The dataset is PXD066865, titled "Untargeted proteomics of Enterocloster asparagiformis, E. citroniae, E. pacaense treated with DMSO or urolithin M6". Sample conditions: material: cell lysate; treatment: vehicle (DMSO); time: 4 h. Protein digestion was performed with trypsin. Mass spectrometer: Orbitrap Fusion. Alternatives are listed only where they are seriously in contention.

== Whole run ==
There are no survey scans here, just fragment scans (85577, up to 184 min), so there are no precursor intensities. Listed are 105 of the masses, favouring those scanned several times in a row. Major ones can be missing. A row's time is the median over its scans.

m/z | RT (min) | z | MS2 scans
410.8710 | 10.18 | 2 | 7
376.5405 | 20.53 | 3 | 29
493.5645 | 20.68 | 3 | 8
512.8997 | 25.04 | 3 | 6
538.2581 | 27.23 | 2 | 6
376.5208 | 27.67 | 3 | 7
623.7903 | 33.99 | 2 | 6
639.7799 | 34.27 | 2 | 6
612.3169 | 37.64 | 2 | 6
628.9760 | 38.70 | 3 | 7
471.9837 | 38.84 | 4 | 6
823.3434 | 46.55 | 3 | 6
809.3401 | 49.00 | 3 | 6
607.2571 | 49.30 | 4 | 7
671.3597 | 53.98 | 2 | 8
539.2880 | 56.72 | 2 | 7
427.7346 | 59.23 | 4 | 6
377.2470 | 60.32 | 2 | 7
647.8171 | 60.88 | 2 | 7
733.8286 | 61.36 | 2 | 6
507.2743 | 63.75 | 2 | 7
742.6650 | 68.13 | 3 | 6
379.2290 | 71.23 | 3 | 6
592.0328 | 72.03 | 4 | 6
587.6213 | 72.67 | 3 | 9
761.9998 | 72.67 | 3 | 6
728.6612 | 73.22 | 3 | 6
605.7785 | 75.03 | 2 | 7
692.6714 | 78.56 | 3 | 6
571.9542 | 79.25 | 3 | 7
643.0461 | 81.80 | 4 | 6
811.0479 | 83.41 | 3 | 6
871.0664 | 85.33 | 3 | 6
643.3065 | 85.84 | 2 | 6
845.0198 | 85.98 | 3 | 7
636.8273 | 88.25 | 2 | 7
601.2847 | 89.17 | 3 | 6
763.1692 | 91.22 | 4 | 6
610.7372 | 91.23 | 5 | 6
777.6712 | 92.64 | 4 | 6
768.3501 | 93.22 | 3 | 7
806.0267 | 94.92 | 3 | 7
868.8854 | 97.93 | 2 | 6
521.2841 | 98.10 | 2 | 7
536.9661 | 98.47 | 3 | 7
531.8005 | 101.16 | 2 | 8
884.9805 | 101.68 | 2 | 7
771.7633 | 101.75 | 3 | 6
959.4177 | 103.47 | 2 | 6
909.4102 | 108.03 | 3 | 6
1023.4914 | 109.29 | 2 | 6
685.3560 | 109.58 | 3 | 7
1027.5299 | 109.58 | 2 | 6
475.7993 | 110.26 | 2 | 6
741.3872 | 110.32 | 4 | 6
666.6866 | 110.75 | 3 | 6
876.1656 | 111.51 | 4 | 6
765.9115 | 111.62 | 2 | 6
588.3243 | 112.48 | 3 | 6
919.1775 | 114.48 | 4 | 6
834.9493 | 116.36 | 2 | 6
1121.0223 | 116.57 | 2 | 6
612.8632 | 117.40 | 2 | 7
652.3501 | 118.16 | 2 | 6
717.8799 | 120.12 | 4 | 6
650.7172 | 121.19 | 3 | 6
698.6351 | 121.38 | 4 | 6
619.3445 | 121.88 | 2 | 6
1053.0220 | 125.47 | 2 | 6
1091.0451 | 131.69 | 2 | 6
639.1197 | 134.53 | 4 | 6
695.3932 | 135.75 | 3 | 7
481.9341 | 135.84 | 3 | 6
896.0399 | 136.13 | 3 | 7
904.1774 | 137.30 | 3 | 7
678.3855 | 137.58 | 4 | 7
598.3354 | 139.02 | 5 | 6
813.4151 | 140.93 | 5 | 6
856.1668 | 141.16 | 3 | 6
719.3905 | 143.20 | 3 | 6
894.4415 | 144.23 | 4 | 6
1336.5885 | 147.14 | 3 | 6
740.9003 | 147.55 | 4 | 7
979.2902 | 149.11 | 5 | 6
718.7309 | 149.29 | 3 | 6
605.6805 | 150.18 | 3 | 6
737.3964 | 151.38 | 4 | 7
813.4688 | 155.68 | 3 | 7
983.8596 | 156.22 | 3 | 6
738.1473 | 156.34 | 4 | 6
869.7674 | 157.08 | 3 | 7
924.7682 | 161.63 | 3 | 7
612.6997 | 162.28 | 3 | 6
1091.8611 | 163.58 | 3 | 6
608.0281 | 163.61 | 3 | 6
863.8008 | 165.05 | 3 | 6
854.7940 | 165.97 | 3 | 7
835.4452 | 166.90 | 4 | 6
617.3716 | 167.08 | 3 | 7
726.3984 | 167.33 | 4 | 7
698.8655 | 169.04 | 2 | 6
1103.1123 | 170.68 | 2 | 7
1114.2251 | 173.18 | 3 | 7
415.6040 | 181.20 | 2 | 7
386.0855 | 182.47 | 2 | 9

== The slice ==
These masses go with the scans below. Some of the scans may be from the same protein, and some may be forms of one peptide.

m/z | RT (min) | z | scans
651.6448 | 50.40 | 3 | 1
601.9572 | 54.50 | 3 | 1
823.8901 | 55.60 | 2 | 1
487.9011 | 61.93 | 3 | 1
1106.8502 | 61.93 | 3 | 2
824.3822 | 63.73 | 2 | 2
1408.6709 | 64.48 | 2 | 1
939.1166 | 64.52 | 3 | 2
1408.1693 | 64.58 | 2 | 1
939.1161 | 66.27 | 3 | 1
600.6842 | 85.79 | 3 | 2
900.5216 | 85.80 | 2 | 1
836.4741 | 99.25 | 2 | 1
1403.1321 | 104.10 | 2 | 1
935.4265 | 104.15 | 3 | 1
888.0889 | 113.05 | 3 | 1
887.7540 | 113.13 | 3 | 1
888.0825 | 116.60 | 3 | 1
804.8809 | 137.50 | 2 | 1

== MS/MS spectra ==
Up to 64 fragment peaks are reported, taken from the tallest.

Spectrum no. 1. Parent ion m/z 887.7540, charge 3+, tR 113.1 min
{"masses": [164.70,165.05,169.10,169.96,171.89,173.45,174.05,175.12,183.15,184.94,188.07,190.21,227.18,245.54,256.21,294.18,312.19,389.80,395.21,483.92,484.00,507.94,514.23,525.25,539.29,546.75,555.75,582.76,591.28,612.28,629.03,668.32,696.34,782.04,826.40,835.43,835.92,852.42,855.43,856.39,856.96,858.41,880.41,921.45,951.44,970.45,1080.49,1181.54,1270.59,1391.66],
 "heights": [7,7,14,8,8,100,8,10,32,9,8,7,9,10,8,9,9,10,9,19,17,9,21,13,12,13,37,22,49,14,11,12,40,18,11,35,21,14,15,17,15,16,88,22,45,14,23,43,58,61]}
Identified fragments:
| m/z | ion |
|---|---|
| 539.29 | y5 |
| 668.32 | y6 +E |
| 880.41 | y8 +PD |
| 951.44 | y9 +A |
| 1080.49 | y10 +E |
| 1181.54 | y11 +T |
| 591.28 | y11++ |
| 1391.66 | y13 +PI |
| 696.34 | y13++ |
| 525.25 | b4 |
| 612.28 | b5 +S |
| 856.39 | b7 +PF |
| 970.45 | b8 +N |
| 514.23 | b9++ +G |
| 1270.59 | b12 +TAA |
| 582.76 | y11-NH3++ |
| 555.75 | b10-H2O++ |
| 169.10 | internal AP |
| 227.18 | internal IL |
| 294.18 | internal PIT-H2O |
| 312.19 | internal PIT |
Suggested sequence: HILC[+58.0055]SPFNGTAAPITEAPDEAFSSK
Conf.: strong
Runners-up: n/a
Source protein: PTS system, glucose-like IIB component (CLOSTASPAR_03144, C0D1K6, [Clostridium] asparagiforme)

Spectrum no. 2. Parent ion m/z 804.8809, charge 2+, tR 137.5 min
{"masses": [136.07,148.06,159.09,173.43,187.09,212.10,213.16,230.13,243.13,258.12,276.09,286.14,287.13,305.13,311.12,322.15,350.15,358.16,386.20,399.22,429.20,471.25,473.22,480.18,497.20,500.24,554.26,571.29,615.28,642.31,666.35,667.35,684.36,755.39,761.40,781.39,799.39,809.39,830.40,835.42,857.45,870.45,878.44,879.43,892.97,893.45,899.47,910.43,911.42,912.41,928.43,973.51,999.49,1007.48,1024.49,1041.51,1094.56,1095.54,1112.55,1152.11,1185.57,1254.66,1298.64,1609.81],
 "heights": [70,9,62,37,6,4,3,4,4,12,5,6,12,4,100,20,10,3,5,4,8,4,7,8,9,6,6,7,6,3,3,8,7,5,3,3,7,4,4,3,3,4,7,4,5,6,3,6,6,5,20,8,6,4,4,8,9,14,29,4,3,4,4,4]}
Identified fragments:
| m/z | ion |
|---|---|
| 148.06 | y1 +E |
| 311.12 | y2 +Y |
| 497.20 | y3 +W |
| 287.13 | b3 +TGQ |
| 386.20 | b4 +V |
| 500.24 | b5 +N |
| 571.29 | b6 +A |
| 684.36 | b7 +L |
| 799.39 | b8 +D |
| 928.43 | b9 +E |
| 1041.51 | b10 +I |
| 1112.55 | b11 +A |
| 1298.64 | b12 +W |
| 554.26 | b6-NH3 |
| 666.35 | b7-H2O |
| 667.35 | b7-NH3 |
| 1024.49 | b10-NH3 |
| 1094.56 | b11-H2O |
| 1095.54 | b11-NH3 |
| 230.13 | internal AW-CO |
| 243.13 | internal EI |
| 258.12 | internal AW |
| 322.15 | internal WY-CO |
| 350.15 | internal WY |
| 358.16 | internal LDE |
| 429.20 | internal ALDE |
| 136.07 | imm. Y |
| 159.09 | imm. W |
Suggested sequence: TGQVNALDEIAWYE
Conf.: very strong
Runners-up: n/a
Source protein: PTS system, glucose-like IIB component (CLOSTASPAR_03144, C0D1K6, [Clostridium] asparagiforme)

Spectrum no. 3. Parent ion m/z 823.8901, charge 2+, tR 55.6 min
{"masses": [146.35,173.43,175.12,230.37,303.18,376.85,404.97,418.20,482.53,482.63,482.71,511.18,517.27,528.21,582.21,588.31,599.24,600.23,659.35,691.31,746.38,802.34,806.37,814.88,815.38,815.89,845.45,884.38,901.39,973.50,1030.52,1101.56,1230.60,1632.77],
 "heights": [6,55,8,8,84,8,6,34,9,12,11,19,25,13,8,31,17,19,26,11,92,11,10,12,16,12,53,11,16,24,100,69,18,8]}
Identified fragments:
| m/z | ion |
|---|---|
| 175.12 | y1 +R |
| 303.18 | y2 +Q |
| 418.20 | y3 +D |
| 517.27 | y4 +V |
| 588.31 | y5 +A |
| 659.35 | y6 +A |
| 746.38 | y7 +S |
| 845.45 | y8 +V |
| 973.50 | y9 +Q |
| 1030.52 | y10 +G |
| 1101.56 | y11 +A |
| 1230.60 | y12 +E |
| 802.34 | b9 |
| 901.39 | b10 +V |
| 528.21 | b6-H2O |
| 599.24 | b7-H2O |
| 814.88 | prec-H2O++ |
| 815.38 | prec-NH3++ |
Suggested sequence: TGNGSEAGQVSAAVDQR
Conf.: very strong
Runners-up: n/a
Source protein: PTS system, glucose-like IIB component (CLOSTASPAR_03144, C0D1K6, [Clostridium] asparagiforme)

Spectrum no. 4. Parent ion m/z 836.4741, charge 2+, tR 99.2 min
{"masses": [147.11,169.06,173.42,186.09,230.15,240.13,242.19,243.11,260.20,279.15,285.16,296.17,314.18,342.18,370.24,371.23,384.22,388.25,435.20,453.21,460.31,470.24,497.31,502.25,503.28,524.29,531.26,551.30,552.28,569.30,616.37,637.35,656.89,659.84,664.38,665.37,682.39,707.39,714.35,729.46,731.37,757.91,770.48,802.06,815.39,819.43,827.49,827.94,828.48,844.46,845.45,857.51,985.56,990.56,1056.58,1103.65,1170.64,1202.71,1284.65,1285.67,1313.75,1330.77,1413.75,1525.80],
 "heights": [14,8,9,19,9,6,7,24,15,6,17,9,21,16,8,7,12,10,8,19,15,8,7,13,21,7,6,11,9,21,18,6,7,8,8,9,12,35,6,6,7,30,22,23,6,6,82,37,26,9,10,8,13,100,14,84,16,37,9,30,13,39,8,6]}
Identified fragments:
| m/z | ion |
|---|---|
| 147.11 | y1 +K |
| 260.20 | y2 +I |
| 460.31 | y4 +TV |
| 770.48 | y7 +PNV |
| 827.49 | y8 +G |
| 990.56 | y9 +Y |
| 1103.65 | y10 +I |
| 1202.71 | y11 +V |
| 1330.77 | y12 +Q |
| 186.09 | b2 +GQ |
| 243.11 | b3 +G |
| 342.18 | b4 +V |
| 470.24 | b5 +Q |
| 569.30 | b6 +V |
| 682.39 | b7 +I |
| 845.45 | b8 +Y |
| 242.19 | y2-H2O |
| 1313.75 | y12-NH3 |
| 656.89 | y12-H2O++ |
| 169.06 | b2-NH3 |
| 453.21 | b5-NH3 |
| 551.30 | b6-H2O |
| 552.28 | b6-NH3 |
| 664.38 | b7-H2O |
| 665.37 | b7-NH3 |
| 314.18 | a4 |
| 285.16 | internal QGV |
| 384.22 | internal GVQV |
Suggested sequence: GQGVQVIYGPNVTVIK
Conf.: very strong
Runners-up: n/a
Source protein: PTS system, glucose-like IIB component (CLOSTASPAR_03144, C0D1K6, [Clostridium] asparagiforme)

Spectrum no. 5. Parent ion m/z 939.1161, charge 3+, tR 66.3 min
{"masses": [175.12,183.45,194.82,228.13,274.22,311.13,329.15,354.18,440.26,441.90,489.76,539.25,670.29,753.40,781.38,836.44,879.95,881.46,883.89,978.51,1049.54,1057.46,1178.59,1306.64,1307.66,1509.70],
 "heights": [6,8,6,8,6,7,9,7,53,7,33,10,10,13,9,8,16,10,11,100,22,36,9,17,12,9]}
Identified fragments:
| m/z | ion |
|---|---|
| 175.12 | y1 +R |
| 440.26 | y4 +PPA |
| 753.40 | y7 +ANQ |
| 881.46 | y8 +Q |
| 978.51 | y9 +P |
| 489.76 | y9++ |
| 1049.54 | y10 +A |
| 1178.59 | y11 +E |
| 1306.64 | y12 +Q |
| 879.95 | y18++ |
| 1057.46 | b11 |
| 1509.70 | b17 |
| 228.13 | internal VQ |
| 311.13 | internal QEA-H2O |
| 329.15 | internal QEA |
| 354.18 | internal PGAGA |
| 539.25 | internal PQANQ |
Suggested sequence: ADGQSVGQANEPGAGAVQEAPQANQPPAR
Conf.: strong
Runners-up: n/a
Source protein: PTS system, glucose-like IIB component (CLOSTASPAR_03144, C0D1K6, [Clostridium] asparagiforme)

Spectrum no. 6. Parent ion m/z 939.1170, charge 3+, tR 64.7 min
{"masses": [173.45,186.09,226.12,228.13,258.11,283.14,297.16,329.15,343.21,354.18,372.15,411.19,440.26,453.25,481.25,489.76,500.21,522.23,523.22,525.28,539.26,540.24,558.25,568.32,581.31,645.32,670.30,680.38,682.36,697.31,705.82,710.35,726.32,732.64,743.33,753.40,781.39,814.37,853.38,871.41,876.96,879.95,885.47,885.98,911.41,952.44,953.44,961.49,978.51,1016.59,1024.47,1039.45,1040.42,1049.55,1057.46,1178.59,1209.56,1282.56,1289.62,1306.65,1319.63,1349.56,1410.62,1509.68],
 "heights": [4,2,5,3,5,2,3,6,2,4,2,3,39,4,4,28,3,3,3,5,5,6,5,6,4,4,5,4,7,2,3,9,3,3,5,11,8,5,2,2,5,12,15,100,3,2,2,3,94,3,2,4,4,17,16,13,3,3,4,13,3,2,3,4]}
Same precursor as scan 5, but 2 min earlier. Shared peaks include that scan's y4, y7, y9, y9++, y10, y11, y12 and y18++.
Identified fragments:
| m/z | ion |
|---|---|
| 343.21 | y3 +PAR |
| 440.26 | y4 +P |
| 568.32 | y5 +Q |
| 682.36 | y6 +N |
| 753.40 | y7 +A |
| 978.51 | y9 +PQ |
| 489.76 | y9++ |
| 1049.55 | y10 +A |
| 525.28 | y10++ |
| 1178.59 | y11 +E |
| 1306.65 | y12 +Q |
| 879.95 | y18++ |
| 372.15 | b4 |
| 558.25 | b6 +SV |
| 743.33 | b8 +GQ |
| 814.37 | b9 +A |
| 1057.46 | b11 +NE |
| 1282.56 | b14 +PGA |
| 1410.62 | b16 +GA |
| 1509.68 | b17 +V |
| 961.49 | y9-NH3 |
| 481.25 | y9-NH3++ |
| 1289.62 | y12-NH3 |
| 645.32 | y12-NH3++ |
| 540.24 | b6-H2O |
| 1039.45 | b11-H2O |
| 1040.42 | b11-NH3 |
| 186.09 | internal GQ |
| 226.12 | internal PQ |
| 228.13 | internal VQ |
| 258.11 | internal QE |
| 283.14 | internal PGAG |
| 297.16 | internal APQ |
| 329.15 | internal QEA |
| 354.18 | internal PGAGA |
| 453.25 | internal PGAGAV |
| 539.26 | internal PQANQ |
Suggested sequence: ADGQSVGQANEPGAGAVQEAPQANQPPAR
Conf.: very strong
Runners-up: n/a
Source protein: PTS system, glucose-like IIB component (CLOSTASPAR_03144, C0D1K6, [Clostridium] asparagiforme)

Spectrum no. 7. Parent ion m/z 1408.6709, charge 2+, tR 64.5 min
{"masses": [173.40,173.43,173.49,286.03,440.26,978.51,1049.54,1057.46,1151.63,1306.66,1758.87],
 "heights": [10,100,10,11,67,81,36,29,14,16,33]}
Identified fragments:
| m/z | ion |
|---|---|
| 440.26 | y4 |
| 978.51 | y9 |
| 1049.54 | y10 +A |
| 1306.66 | y12 +QE |
| 1758.87 | y18 |
| 1057.46 | b11 |
Suggested sequence: ADGQSVGQANEPGAGAVQEAPQANQPPAR as its M+1 isotope
Conf.: weak
Runners-up: n/a
Source protein: PTS system, glucose-like IIB component (CLOSTASPAR_03144, C0D1K6, [Clostridium] asparagiforme), if the peptide is right

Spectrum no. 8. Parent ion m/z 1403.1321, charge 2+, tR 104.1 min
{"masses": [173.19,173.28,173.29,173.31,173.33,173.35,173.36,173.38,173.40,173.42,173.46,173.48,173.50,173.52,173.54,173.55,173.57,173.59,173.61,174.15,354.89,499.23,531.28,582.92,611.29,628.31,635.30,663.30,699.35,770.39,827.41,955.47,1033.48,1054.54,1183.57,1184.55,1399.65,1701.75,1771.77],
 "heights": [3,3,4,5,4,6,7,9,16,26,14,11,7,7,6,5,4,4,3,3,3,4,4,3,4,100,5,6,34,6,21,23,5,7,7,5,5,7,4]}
Identified fragments:
| m/z | ion |
|---|---|
| 628.31 | y6 |
| 699.35 | y7 +A |
| 770.39 | y8 +A |
| 827.41 | y9 +G |
| 955.47 | y10 +Q |
| 1054.54 | y11 +V |
| 1183.57 | y12 +E |
| 1399.65 | y14 +SE |
| 1771.77 | y18 |
| 663.30 | b6 |
| 1033.48 | b9 +LEQ |
| 611.29 | y6-NH3 |
| 635.30 | a6 |
Suggested sequence: AELEGYLEQAGDESEEVQGAAPGNANR as its M+1 isotope
Conf.: strong
Runners-up: n/a
Source protein: PTS system, glucose-like IIB component (CLOSTASPAR_03144, C0D1K6, [Clostridium] asparagiforme)

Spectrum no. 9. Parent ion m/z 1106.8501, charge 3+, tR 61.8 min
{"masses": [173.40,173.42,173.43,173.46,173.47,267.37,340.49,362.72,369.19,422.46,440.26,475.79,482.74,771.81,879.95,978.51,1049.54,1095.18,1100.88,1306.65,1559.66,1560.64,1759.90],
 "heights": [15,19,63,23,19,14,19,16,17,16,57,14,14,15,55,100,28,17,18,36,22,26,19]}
Identified fragments:
| m/z | ion |
|---|---|
| 440.26 | y4 |
| 978.51 | y9 |
| 1306.65 | y12 +QEA |
| 879.95 | y18++ |
| 1559.66 | b15 |
| 771.81 | b15-NH3++ |
Suggested sequence: QC[+58.0055]GRADGQSVGQANEPGAGAVQEAPQANQPPAR as its M+1 isotope
Conf.: weak
Runners-up: n/a
Source protein: PTS system, glucose-like IIB component (CLOSTASPAR_03144, C0D1K6, [Clostridium] asparagiforme), if the peptide is right

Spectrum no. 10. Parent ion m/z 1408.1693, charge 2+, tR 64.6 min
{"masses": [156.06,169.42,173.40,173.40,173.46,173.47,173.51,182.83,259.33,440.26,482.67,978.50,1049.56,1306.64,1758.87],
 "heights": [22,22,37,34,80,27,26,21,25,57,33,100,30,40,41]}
Same neutral mass as scan 5, at another charge, but 2 min earlier. Recurring here: scan 5's y4, y9, y10 and y12.
Identified fragments:
| m/z | ion |
|---|---|
| 440.26 | y4 |
| 978.50 | y9 |
| 1049.56 | y10 +A |
| 1306.64 | y12 +QE |
| 1758.87 | y18 |
Suggested sequence: ADGQSVGQANEPGAGAVQEAPQANQPPAR
Conf.: weak
Runners-up: n/a
Source protein: PTS system, glucose-like IIB component (CLOSTASPAR_03144, C0D1K6, [Clostridium] asparagiforme), if the peptide is right

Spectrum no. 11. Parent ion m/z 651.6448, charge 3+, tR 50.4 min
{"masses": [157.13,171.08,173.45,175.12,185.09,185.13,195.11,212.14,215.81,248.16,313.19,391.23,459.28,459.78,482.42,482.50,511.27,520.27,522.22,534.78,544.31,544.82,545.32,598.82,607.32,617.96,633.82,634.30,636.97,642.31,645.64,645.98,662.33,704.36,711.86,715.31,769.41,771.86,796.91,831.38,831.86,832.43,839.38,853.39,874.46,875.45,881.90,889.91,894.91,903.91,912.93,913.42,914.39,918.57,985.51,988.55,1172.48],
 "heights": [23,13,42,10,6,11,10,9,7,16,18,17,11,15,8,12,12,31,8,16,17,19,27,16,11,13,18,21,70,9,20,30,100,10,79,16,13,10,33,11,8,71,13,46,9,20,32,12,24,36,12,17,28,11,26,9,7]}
Identified fragments:
| m/z | ion |
|---|---|
| 248.16 | y2 +TK |
| 391.23 | y6++ |
| 520.27 | y8++ +EE |
| 642.31 | y10++ +ED |
| 617.96 | y15+++ |
| 914.39 | b8 |
| 522.22 | b9++ +E |
| 1172.48 | b10 +E |
| 715.31 | b12++ +TR |
| 771.86 | b13++ +L |
| 853.39 | b14++ +Y |
| 903.91 | b15++ +T |
| 511.27 | y8-H2O++ |
| 894.91 | b15-H2O++ |
| 645.64 | prec-H2O+++ |
| 645.98 | prec-NH3+++ |
Suggested sequence: TPGREEEDEETRLYTK
Conf.: very strong
Runners-up: n/a
Source protein: PTS system, glucose-like IIB component (CLOSTASPAR_03144, C0D1K6, [Clostridium] asparagiforme)

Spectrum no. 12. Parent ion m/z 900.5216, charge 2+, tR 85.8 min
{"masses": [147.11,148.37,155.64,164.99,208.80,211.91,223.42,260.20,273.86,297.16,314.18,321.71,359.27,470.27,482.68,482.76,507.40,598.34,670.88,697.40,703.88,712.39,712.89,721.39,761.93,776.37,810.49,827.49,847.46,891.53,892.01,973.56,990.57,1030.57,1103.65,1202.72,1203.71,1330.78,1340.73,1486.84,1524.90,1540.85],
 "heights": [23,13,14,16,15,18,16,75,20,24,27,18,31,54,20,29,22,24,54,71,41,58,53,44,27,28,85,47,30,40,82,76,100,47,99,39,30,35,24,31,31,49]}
Compared with scan 4, this peptide measures about 128.10 Da heavier. Shared peaks include scan 4's y1, y2, y8, y9, y10, y11 and y12. Moved by the same mass: scan 4's b2 to 314.18 (b3 here), b4 to 470.27 (b5 here), b5 to 598.34 (b6 here), b6 to 697.40 (b7 here), b7 to 810.49 (b8 here).
Identified fragments:
| m/z | ion |
|---|---|
| 147.11 | y1 +K |
| 260.20 | y2 +I |
| 359.27 | y3 +V |
| 827.49 | y8 |
| 990.57 | y9 +Y |
| 1103.65 | y10 +I |
| 1202.72 | y11 +V |
| 1330.78 | y12 +Q |
| 1486.84 | y14 +GV |
| 314.18 | b3 +KGQ |
| 470.27 | b5 +GV |
| 598.34 | b6 +Q |
| 697.40 | b7 +V |
| 810.49 | b8 +I |
| 973.56 | b9 +Y |
| 1030.57 | b10 +G |
| 1340.73 | b13 +PNV |
| 670.88 | b13++ |
| 721.39 | b14++ +T |
| 1540.85 | b15 +V |
| 297.16 | b3-NH3 |
| 712.39 | b14-H2O++ |
| 712.89 | b14-NH3++ |
| 761.93 | b15-H2O++ |
| 891.53 | prec-H2O++ |
| 892.01 | prec-NH3++ |
Suggested sequence: KGQGVQVIYGPNVTVIK
Conf.: very strong
Runners-up: n/a
Source protein: PTS system, glucose-like IIB component (CLOSTASPAR_03144, C0D1K6, [Clostridium] asparagiforme)

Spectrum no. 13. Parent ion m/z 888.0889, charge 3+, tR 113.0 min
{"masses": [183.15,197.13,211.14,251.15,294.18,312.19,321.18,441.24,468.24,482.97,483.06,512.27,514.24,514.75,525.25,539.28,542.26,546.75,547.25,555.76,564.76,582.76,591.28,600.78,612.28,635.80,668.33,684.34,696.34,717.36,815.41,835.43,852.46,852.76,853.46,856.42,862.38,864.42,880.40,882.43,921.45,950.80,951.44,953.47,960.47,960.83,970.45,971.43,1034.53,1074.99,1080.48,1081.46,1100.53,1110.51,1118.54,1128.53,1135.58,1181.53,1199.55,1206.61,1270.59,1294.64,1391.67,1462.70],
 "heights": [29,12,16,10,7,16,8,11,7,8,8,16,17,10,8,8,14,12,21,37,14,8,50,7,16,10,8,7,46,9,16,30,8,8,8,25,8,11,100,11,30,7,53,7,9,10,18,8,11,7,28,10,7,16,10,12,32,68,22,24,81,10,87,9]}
Identified fragments:
| m/z | ion |
|---|---|
| 321.18 | y3 +SSK |
| 468.24 | y4 +F |
| 539.28 | y5 +A |
| 668.33 | y6 +E |
| 880.40 | y8 +PD |
| 951.44 | y9 +A |
| 1080.48 | y10 +E |
| 1181.53 | y11 +T |
| 591.28 | y11++ |
| 1391.67 | y13 +PI |
| 696.34 | y13++ |
| 1462.70 | y14 +A |
| 251.15 | b2 +HI |
| 525.25 | b4 +LC[+58.0055] |
| 612.28 | b5 +S |
| 970.45 | b8 +PFN |
| 514.24 | b9++ +G |
| 1128.53 | b10 +T |
| 564.76 | b10++ |
| 1199.55 | b11 +A |
| 1270.59 | b12 +A |
| 635.80 | b12++ |
| 582.76 | y11-NH3++ |
| 1110.51 | b10-H2O |
| 555.76 | b10-H2O++ |
| 882.43 | b17-H2O++ |
| 183.15 | internal PI-CO |
| 211.14 | internal PI |
| 294.18 | internal PIT-H2O |
| 312.19 | internal PIT |
| 441.24 | internal PITE |
| 512.27 | internal PITEA |
Suggested sequence: HILC[+58.0055]SPFNGTAAPITEAPDEAFSSK as its M+1 isotope
Conf.: strong
Runners-up: n/a
Source protein: PTS system, glucose-like IIB component (CLOSTASPAR_03144, C0D1K6, [Clostridium] asparagiforme)

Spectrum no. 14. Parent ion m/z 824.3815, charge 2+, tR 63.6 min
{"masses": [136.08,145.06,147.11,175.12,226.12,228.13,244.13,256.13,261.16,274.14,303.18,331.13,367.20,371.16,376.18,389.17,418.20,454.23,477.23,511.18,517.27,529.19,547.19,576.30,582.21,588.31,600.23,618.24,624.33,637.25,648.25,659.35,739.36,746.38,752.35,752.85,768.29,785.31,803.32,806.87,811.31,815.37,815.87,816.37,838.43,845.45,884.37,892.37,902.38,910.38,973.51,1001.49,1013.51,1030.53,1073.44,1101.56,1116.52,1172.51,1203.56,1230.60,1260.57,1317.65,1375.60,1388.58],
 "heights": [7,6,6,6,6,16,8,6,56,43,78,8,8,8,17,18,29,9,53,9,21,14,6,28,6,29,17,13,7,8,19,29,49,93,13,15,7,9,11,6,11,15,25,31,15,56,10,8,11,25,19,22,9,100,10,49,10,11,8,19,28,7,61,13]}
Compared with scan 3, this peptide measures about 0.98 Da heavier. The peaks in common include that scan's y5, y6, y7, y8, y9, y10, y11 and y12. Moved by the same mass: that scan's b9 to 803.32, b10 to 902.38.
Identified fragments:
| m/z | ion |
|---|---|
| 175.12 | y1 +R |
| 303.18 | y2 +Q |
| 418.20 | y3 +D |
| 517.27 | y4 +V |
| 588.31 | y5 +A |
| 659.35 | y6 +A |
| 746.38 | y7 +S |
| 845.45 | y8 +V |
| 973.51 | y9 +Q |
| 1030.53 | y10 +G |
| 1101.56 | y11 +A |
| 1230.60 | y12 +E |
| 331.13 | b4 |
| 547.19 | b6 +SE |
| 618.24 | b7 +A |
| 803.32 | b9 +GQ |
| 902.38 | b10 +V |
| 1013.51 | y10-NH3 |
| 529.19 | b6-H2O |
| 600.23 | b7-H2O |
| 785.31 | b9-H2O |
| 884.37 | b10-H2O |
| 815.37 | prec-H2O++ |
| 815.87 | prec-NH3++ |
| 145.06 | internal GS |
| 228.13 | internal QV |
| 816.37 | prec-NH3++ M+1 |
Suggested sequence: TGN[+0.9840]GSEAGQVSAAVDQR
Conf.: strong
Runners-up: n/a
Source protein: PTS system, glucose-like IIB component (CLOSTASPAR_03144, C0D1K6, [Clostridium] asparagiforme)

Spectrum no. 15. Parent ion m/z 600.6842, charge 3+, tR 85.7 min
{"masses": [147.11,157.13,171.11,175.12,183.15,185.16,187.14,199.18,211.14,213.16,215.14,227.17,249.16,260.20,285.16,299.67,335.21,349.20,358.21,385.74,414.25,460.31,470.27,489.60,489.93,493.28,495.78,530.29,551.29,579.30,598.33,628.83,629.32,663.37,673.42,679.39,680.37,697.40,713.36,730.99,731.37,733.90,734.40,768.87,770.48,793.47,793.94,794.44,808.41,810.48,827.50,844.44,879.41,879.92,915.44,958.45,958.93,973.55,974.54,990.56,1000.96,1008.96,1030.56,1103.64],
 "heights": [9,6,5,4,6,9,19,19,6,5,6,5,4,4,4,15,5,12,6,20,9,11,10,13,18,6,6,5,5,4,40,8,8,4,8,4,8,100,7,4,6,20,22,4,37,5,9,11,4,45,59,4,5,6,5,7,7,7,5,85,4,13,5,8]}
The same neutral mass as scan 12, at another charge and at about the same time. The peaks in common include scan 12's b8, b9, b10, y1, y2, y8, y9 and y10.
Identified fragments:
| m/z | ion |
|---|---|
| 147.11 | y1 +K |
| 260.20 | y2 +I |
| 460.31 | y4 +TV |
| 673.42 | y6 +NV |
| 770.48 | y7 +P |
| 385.74 | y7++ |
| 827.50 | y8 +G |
| 414.25 | y8++ |
| 990.56 | y9 +Y |
| 495.78 | y9++ |
| 1103.64 | y10 +I |
| 470.27 | b5 |
| 598.33 | b6 +Q |
| 299.67 | b6++ |
| 697.40 | b7 +V |
| 349.20 | b7++ |
| 810.48 | b8 +I |
| 973.55 | b9 +Y |
| 1030.56 | b10 +G |
| 679.39 | b7-H2O |
| 680.37 | b7-NH3 |
| 185.16 | internal VI-CO |
| 213.16 | internal VI |
| 285.16 | internal QGV |
Suggested sequence: KGQGVQVIYGPNVTVIK
Conf.: very strong
Runners-up: n/a
Source protein: PTS system, glucose-like IIB component (CLOSTASPAR_03144, C0D1K6, [Clostridium] asparagiforme)

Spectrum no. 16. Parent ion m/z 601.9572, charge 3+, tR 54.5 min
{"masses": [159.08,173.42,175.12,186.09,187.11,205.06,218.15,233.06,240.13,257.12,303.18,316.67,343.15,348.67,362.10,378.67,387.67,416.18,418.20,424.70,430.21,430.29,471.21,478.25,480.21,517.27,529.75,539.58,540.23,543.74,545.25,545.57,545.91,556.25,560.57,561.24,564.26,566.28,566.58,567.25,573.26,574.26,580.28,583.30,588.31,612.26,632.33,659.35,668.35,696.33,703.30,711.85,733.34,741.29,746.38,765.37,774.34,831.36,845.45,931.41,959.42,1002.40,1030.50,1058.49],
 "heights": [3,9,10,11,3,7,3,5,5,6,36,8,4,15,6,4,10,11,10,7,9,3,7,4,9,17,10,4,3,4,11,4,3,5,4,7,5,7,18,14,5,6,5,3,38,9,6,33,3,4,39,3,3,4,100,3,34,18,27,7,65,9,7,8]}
Against scan 14, this peptide measures about 156.10 Da heavier. The peaks in common include scan 14's y1, y2, y3, y4, y5, y6, y7 and y8. Moved by the same mass: scan 14's b6 to 703.30 (b7 here), b7 to 774.34 (b8 here), b9 to 959.42 (b10 here), b10 to 1058.49 (b11 here).
Identified fragments:
| m/z | ion |
|---|---|
| 175.12 | y1 +R |
| 303.18 | y2 +Q |
| 418.20 | y3 +D |
| 517.27 | y4 +V |
| 588.31 | y5 +A |
| 659.35 | y6 +A |
| 746.38 | y7 +S |
| 845.45 | y8 +V |
| 430.21 | b4 |
| 574.26 | b6 +GS |
| 703.30 | b7 +E |
| 774.34 | b8 +A |
| 387.67 | b8++ |
| 831.36 | b9 +G |
| 416.18 | b9++ |
| 959.42 | b10 +Q |
| 480.21 | b10++ |
| 1058.49 | b11 +V |
| 529.75 | b11++ |
| 573.26 | b12++ +S |
| 478.25 | y9-H2O++ |
| 556.25 | b6-H2O |
| 343.15 | b7-H2O++ |
| 378.67 | b8-H2O++ |
| 471.21 | b10-H2O++ |
| 564.26 | b12-H2O++ |
| 1030.50 | a11 |
| 159.08 | internal TG |
| 186.09 | internal GQ |
| 187.11 | internal VS |
| 257.12 | internal AGQ |
Suggested sequence: RTGN[+0.9840]GSEAGQVSAAVDQR
Conf.: strong
Runners-up: n/a
Source protein: PTS system, glucose-like IIB component (CLOSTASPAR_03144, C0D1K6, [Clostridium] asparagiforme)

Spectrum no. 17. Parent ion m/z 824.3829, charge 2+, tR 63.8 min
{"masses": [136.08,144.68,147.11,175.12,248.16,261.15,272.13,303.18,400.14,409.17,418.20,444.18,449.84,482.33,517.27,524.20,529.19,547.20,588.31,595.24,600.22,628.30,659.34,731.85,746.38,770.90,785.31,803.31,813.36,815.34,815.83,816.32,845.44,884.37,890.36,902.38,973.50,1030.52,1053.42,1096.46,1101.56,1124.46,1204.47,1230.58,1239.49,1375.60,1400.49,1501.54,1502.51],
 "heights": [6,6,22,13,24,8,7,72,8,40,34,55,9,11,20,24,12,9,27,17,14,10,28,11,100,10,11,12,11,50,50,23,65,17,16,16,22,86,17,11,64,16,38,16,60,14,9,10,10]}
Same precursor as scan 14 and at about the same time. Recurring here: scan 14's y4, y5, y6, y7, y8, y9, y10 and y11.
Identified fragments:
| m/z | ion |
|---|---|
| 175.12 | y1 +R |
| 303.18 | y2 +Q |
| 418.20 | y3 +D |
| 517.27 | y4 +V |
| 588.31 | y5 +A |
| 659.34 | y6 +A |
| 746.38 | y7 +S |
| 845.44 | y8 +V |
| 973.50 | y9 +Q |
| 1030.52 | y10 +G |
| 1101.56 | y11 +A |
| 547.20 | b6 |
| 803.31 | b9 +AGQ |
| 902.38 | b10 +V |
| 400.14 | b5-H2O |
| 600.22 | b7-H2O |
| 884.37 | b10-H2O |
Suggested sequence: TGN[+0.9840]GSEAGQVSAAVDQR
Conf.: strong
Runners-up: n/a
Source protein: PTS system, glucose-like IIB component (CLOSTASPAR_03144, C0D1K6, [Clostridium] asparagiforme)

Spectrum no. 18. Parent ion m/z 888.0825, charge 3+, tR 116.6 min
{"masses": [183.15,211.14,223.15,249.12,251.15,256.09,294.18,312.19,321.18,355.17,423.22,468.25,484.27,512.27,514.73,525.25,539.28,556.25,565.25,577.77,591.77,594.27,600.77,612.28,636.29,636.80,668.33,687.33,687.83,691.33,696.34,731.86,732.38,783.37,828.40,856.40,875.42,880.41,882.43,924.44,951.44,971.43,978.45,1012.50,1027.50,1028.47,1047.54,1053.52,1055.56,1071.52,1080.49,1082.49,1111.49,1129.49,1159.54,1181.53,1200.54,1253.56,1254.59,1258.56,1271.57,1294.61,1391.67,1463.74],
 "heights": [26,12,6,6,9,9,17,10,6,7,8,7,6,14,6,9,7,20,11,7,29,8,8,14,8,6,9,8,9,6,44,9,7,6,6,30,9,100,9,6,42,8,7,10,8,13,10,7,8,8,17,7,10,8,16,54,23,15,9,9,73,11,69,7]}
Relative to scan 1, the neutral mass is about 0.99 Da heavier. The peaks in common include scan 1's y5, y6, y8, y9, y10, y11, y13 and y13++. Moved by the same mass, divided by the ion's charge: scan 1's b8 to 971.43, b9++ to 514.73, b12 to 1271.57.
Identified fragments:
| m/z | ion |
|---|---|
| 321.18 | y3 +SSK |
| 468.25 | y4 +F |
| 539.28 | y5 +A |
| 668.33 | y6 +E |
| 783.37 | y7 +D |
| 880.41 | y8 +P |
| 951.44 | y9 +A |
| 1080.49 | y10 +E |
| 1181.53 | y11 +T |
| 1294.61 | y12 +I |
| 1391.67 | y13 +P |
| 696.34 | y13++ |
| 731.86 | y14++ +A |
| 251.15 | b2 +HI |
| 525.25 | b4 +LC[+58.0055] |
| 612.28 | b5 +S |
| 355.17 | b6++ +P |
| 856.40 | b7 +F |
| 971.43 | b8 +N[+0.9840] |
| 1028.47 | b9 +G |
| 514.73 | b9++ |
| 1129.49 | b10 +T |
| 565.25 | b10++ |
| 1200.54 | b11 +A |
| 600.77 | b11++ |
| 1271.57 | b12 +A |
| 636.29 | b12++ |
| 1258.56 | b24++ |
| 687.33 | y13-H2O++ |
| 687.83 | y13-NH3++ |
| 1254.59 | y24-NH3++ |
| 594.27 | b5-H2O |
| 691.33 | b6-H2O |
| 1111.49 | b10-H2O |
| 556.25 | b10-H2O++ |
| 591.77 | b11-H2O++ |
| 1253.56 | b12-H2O |
| 223.15 | a2 |
| 828.40 | a7 |
| 183.15 | internal PI-CO |
| 211.14 | internal PI |
| 294.18 | internal PIT-H2O |
| 312.19 | internal PIT |
| 512.27 | internal PITEA |
Suggested sequence: HILC[+58.0055]SPFN[+0.9840]GTAAPITEAPDEAFSSK
Conf.: strong
Runners-up: n/a
Source protein: PTS system, glucose-like IIB component (CLOSTASPAR_03144, C0D1K6, [Clostridium] asparagiforme)

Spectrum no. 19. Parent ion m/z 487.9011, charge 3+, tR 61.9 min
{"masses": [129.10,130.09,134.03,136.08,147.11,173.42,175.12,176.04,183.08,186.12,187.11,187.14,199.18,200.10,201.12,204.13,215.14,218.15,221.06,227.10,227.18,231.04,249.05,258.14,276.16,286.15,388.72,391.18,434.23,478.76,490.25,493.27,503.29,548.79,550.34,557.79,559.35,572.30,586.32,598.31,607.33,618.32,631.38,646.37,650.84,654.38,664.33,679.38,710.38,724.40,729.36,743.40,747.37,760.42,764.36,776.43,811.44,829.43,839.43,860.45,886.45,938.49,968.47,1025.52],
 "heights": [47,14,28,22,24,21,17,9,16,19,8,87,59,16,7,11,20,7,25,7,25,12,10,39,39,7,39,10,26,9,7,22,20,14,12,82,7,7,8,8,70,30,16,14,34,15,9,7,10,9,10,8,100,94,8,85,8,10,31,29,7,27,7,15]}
Identified fragments:
| m/z | ion |
|---|---|
| 147.11 | y1 +K |
| 276.16 | y2 +E |
| 391.18 | y3 +D |
| 490.25 | y4 +V |
| 829.43 | y7 +PEL |
| 493.27 | y8++ +R |
| 557.79 | y9++ +E |
| 607.33 | y10++ +V |
| 650.84 | y11++ +S |
| 434.23 | y11+++ |
| 249.05 | b2 +C[+58.0055]S |
| 129.10 | y1-H2O |
| 130.09 | y1-NH3 |
| 258.14 | y2-H2O |
| 548.79 | y9-H2O++ |
| 231.04 | b2-H2O |
| 134.03 | a1 |
| 221.06 | a2 |
Suggested sequence: C[+58.0055]SVERPELVDEK
Conf.: strong
Runners-up: n/a
Source protein: PTS system, glucose-like IIB component (CLOSTASPAR_03144, C0D1K6, [Clostridium] asparagiforme)

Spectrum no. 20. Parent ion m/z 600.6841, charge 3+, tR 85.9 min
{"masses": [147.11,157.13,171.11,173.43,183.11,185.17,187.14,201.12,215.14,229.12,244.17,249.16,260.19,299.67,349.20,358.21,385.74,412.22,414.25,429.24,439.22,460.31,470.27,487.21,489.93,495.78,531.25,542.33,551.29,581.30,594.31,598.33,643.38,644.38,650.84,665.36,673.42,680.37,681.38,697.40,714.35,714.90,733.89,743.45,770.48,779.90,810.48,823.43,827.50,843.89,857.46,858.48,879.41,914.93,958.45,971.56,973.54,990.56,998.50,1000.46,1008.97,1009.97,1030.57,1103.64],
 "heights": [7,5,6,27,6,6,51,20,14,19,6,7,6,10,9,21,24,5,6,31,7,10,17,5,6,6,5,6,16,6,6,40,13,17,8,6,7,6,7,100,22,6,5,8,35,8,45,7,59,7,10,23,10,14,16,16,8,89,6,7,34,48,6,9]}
The same precursor as scan 15 and at about the same time. Shared peaks include scan 15's y6, y7, y7++, y8, y8++, y9, y9++ and y10.
Identified fragments:
| m/z | ion |
|---|---|
| 147.11 | y1 +K |
| 260.19 | y2 +I |
| 460.31 | y4 +TV |
| 673.42 | y6 +NV |
| 770.48 | y7 +P |
| 385.74 | y7++ |
| 827.50 | y8 +G |
| 414.25 | y8++ |
| 990.56 | y9 +Y |
| 495.78 | y9++ |
| 1103.64 | y10 +I |
| 470.27 | b5 |
| 598.33 | b6 +Q |
| 299.67 | b6++ |
| 697.40 | b7 +V |
| 349.20 | b7++ |
| 810.48 | b8 +I |
| 973.54 | b9 +Y |
| 1030.57 | b10 +G |
| 680.37 | b7-NH3 |
| 183.11 | internal VT-H2O |
| 201.12 | internal VT |
| 412.22 | internal PNVT |
Suggested sequence: KGQGVQVIYGPNVTVIK
Conf.: very strong
Runners-up: n/a
Source protein: PTS system, glucose-like IIB component (CLOSTASPAR_03144, C0D1K6, [Clostridium] asparagiforme)

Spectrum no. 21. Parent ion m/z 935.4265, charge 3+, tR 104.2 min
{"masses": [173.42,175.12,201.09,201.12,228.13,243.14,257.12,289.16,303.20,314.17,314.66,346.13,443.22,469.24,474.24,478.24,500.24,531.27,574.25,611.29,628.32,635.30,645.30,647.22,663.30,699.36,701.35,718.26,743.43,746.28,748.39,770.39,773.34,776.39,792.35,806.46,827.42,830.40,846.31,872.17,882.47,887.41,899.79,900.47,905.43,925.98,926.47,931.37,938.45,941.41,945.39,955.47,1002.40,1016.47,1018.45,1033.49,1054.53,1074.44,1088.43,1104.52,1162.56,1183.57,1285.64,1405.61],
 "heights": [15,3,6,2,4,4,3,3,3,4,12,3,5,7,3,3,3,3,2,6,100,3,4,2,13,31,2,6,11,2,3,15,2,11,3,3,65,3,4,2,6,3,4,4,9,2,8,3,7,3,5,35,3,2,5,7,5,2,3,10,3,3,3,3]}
Identified fragments:
| m/z | ion |
|---|---|
| 175.12 | y1 +R |
| 289.16 | y2 +N |
| 474.24 | y4 +NA |
| 531.27 | y5 +G |
| 628.32 | y6 +P |
| 314.66 | y6++ |
| 699.36 | y7 +A |
| 770.39 | y8 +A |
| 827.42 | y9 +G |
| 955.47 | y10 +Q |
| 478.24 | y10++ |
| 1054.53 | y11 +V |
| 201.09 | b2 +AE |
| 314.17 | b3 +L |
| 443.22 | b4 +E |
| 500.24 | b5 +G |
| 663.30 | b6 +Y |
| 776.39 | b7 +L |
| 905.43 | b8 +E |
| 1033.49 | b9 +Q |
| 1104.52 | b10 +A |
| 1405.61 | b13 +GDE |
| 611.29 | y6-NH3 |
| 938.45 | y10-NH3 |
| 941.41 | y19-H2O++ |
| 645.30 | b6-H2O |
| 887.41 | b8-H2O |
| 1016.47 | b9-NH3 |
| 635.30 | a6 |
| 228.13 | internal VQ |
| 243.14 | internal EL |
| 257.12 | internal QAG |
| 346.13 | internal ESE |
Suggested sequence: AELEGYLEQAGDESEEVQGAAPGNANR
Conf.: very strong
Runners-up: n/a
Source protein: PTS system, glucose-like IIB component (CLOSTASPAR_03144, C0D1K6, [Clostridium] asparagiforme)

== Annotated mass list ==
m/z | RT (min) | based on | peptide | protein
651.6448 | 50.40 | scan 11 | TPGREEEDEETRLYTK | PTS system, glucose-like IIB component (C0D1K6)
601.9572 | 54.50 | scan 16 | RTGN[+0.9840]GSEAGQVSAAVDQR | PTS system, glucose-like IIB component (C0D1K6)
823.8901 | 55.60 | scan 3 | TGNGSEAGQVSAAVDQR | PTS system, glucose-like IIB component (C0D1K6)
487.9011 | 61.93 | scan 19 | C[+58.0055]SVERPELVDEK | PTS system, glucose-like IIB component (C0D1K6)
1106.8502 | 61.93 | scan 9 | QC[+58.0055]GRADGQSVGQANEPGAGAVQEAPQANQPPAR as its M+1 isotope (uncertain) | PTS system, glucose-like IIB component (C0D1K6), if the peptide is right
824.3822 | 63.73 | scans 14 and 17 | TGN[+0.9840]GSEAGQVSAAVDQR | PTS system, glucose-like IIB component (C0D1K6)
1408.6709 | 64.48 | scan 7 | ADGQSVGQANEPGAGAVQEAPQANQPPAR as its M+1 isotope (uncertain) | PTS system, glucose-like IIB component (C0D1K6), if the peptide is right
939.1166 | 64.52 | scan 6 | ADGQSVGQANEPGAGAVQEAPQANQPPAR | PTS system, glucose-like IIB component (C0D1K6)
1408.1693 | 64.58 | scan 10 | ADGQSVGQANEPGAGAVQEAPQANQPPAR (uncertain) | PTS system, glucose-like IIB component (C0D1K6), if the peptide is right
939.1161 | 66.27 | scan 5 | ADGQSVGQANEPGAGAVQEAPQANQPPAR | PTS system, glucose-like IIB component (C0D1K6)
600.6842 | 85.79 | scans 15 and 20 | KGQGVQVIYGPNVTVIK | PTS system, glucose-like IIB component (C0D1K6)
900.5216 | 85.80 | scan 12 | KGQGVQVIYGPNVTVIK | PTS system, glucose-like IIB component (C0D1K6)
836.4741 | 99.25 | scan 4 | GQGVQVIYGPNVTVIK | PTS system, glucose-like IIB component (C0D1K6)
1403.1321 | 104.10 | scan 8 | AELEGYLEQAGDESEEVQGAAPGNANR as its M+1 isotope | PTS system, glucose-like IIB component (C0D1K6)
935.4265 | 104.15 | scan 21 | AELEGYLEQAGDESEEVQGAAPGNANR | PTS system, glucose-like IIB component (C0D1K6)
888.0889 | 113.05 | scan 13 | HILC[+58.0055]SPFNGTAAPITEAPDEAFSSK as its M+1 isotope | PTS system, glucose-like IIB component (C0D1K6)
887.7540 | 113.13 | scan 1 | HILC[+58.0055]SPFNGTAAPITEAPDEAFSSK | PTS system, glucose-like IIB component (C0D1K6)
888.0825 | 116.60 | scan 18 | HILC[+58.0055]SPFN[+0.9840]GTAAPITEAPDEAFSSK | PTS system, glucose-like IIB component (C0D1K6)
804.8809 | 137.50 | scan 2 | TGQVNALDEIAWYE | PTS system, glucose-like IIB component (C0D1K6)

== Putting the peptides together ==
- Scans 1, 2, 3, 4, 5, 6, 8, 11, 12, 13, 14, 15, 16, 17, 18, 19, 20 and 21: 10 peptides of PTS system, glucose-like IIB component (CLOSTASPAR_03144, C0D1K6, [Clostridium] asparagiforme). These scans cover residues 305-320, 327-344, 370-381, 394-437, 442-495 and 605-618 of its 618 residues. Scans 7, 9 and 10 may belong here too.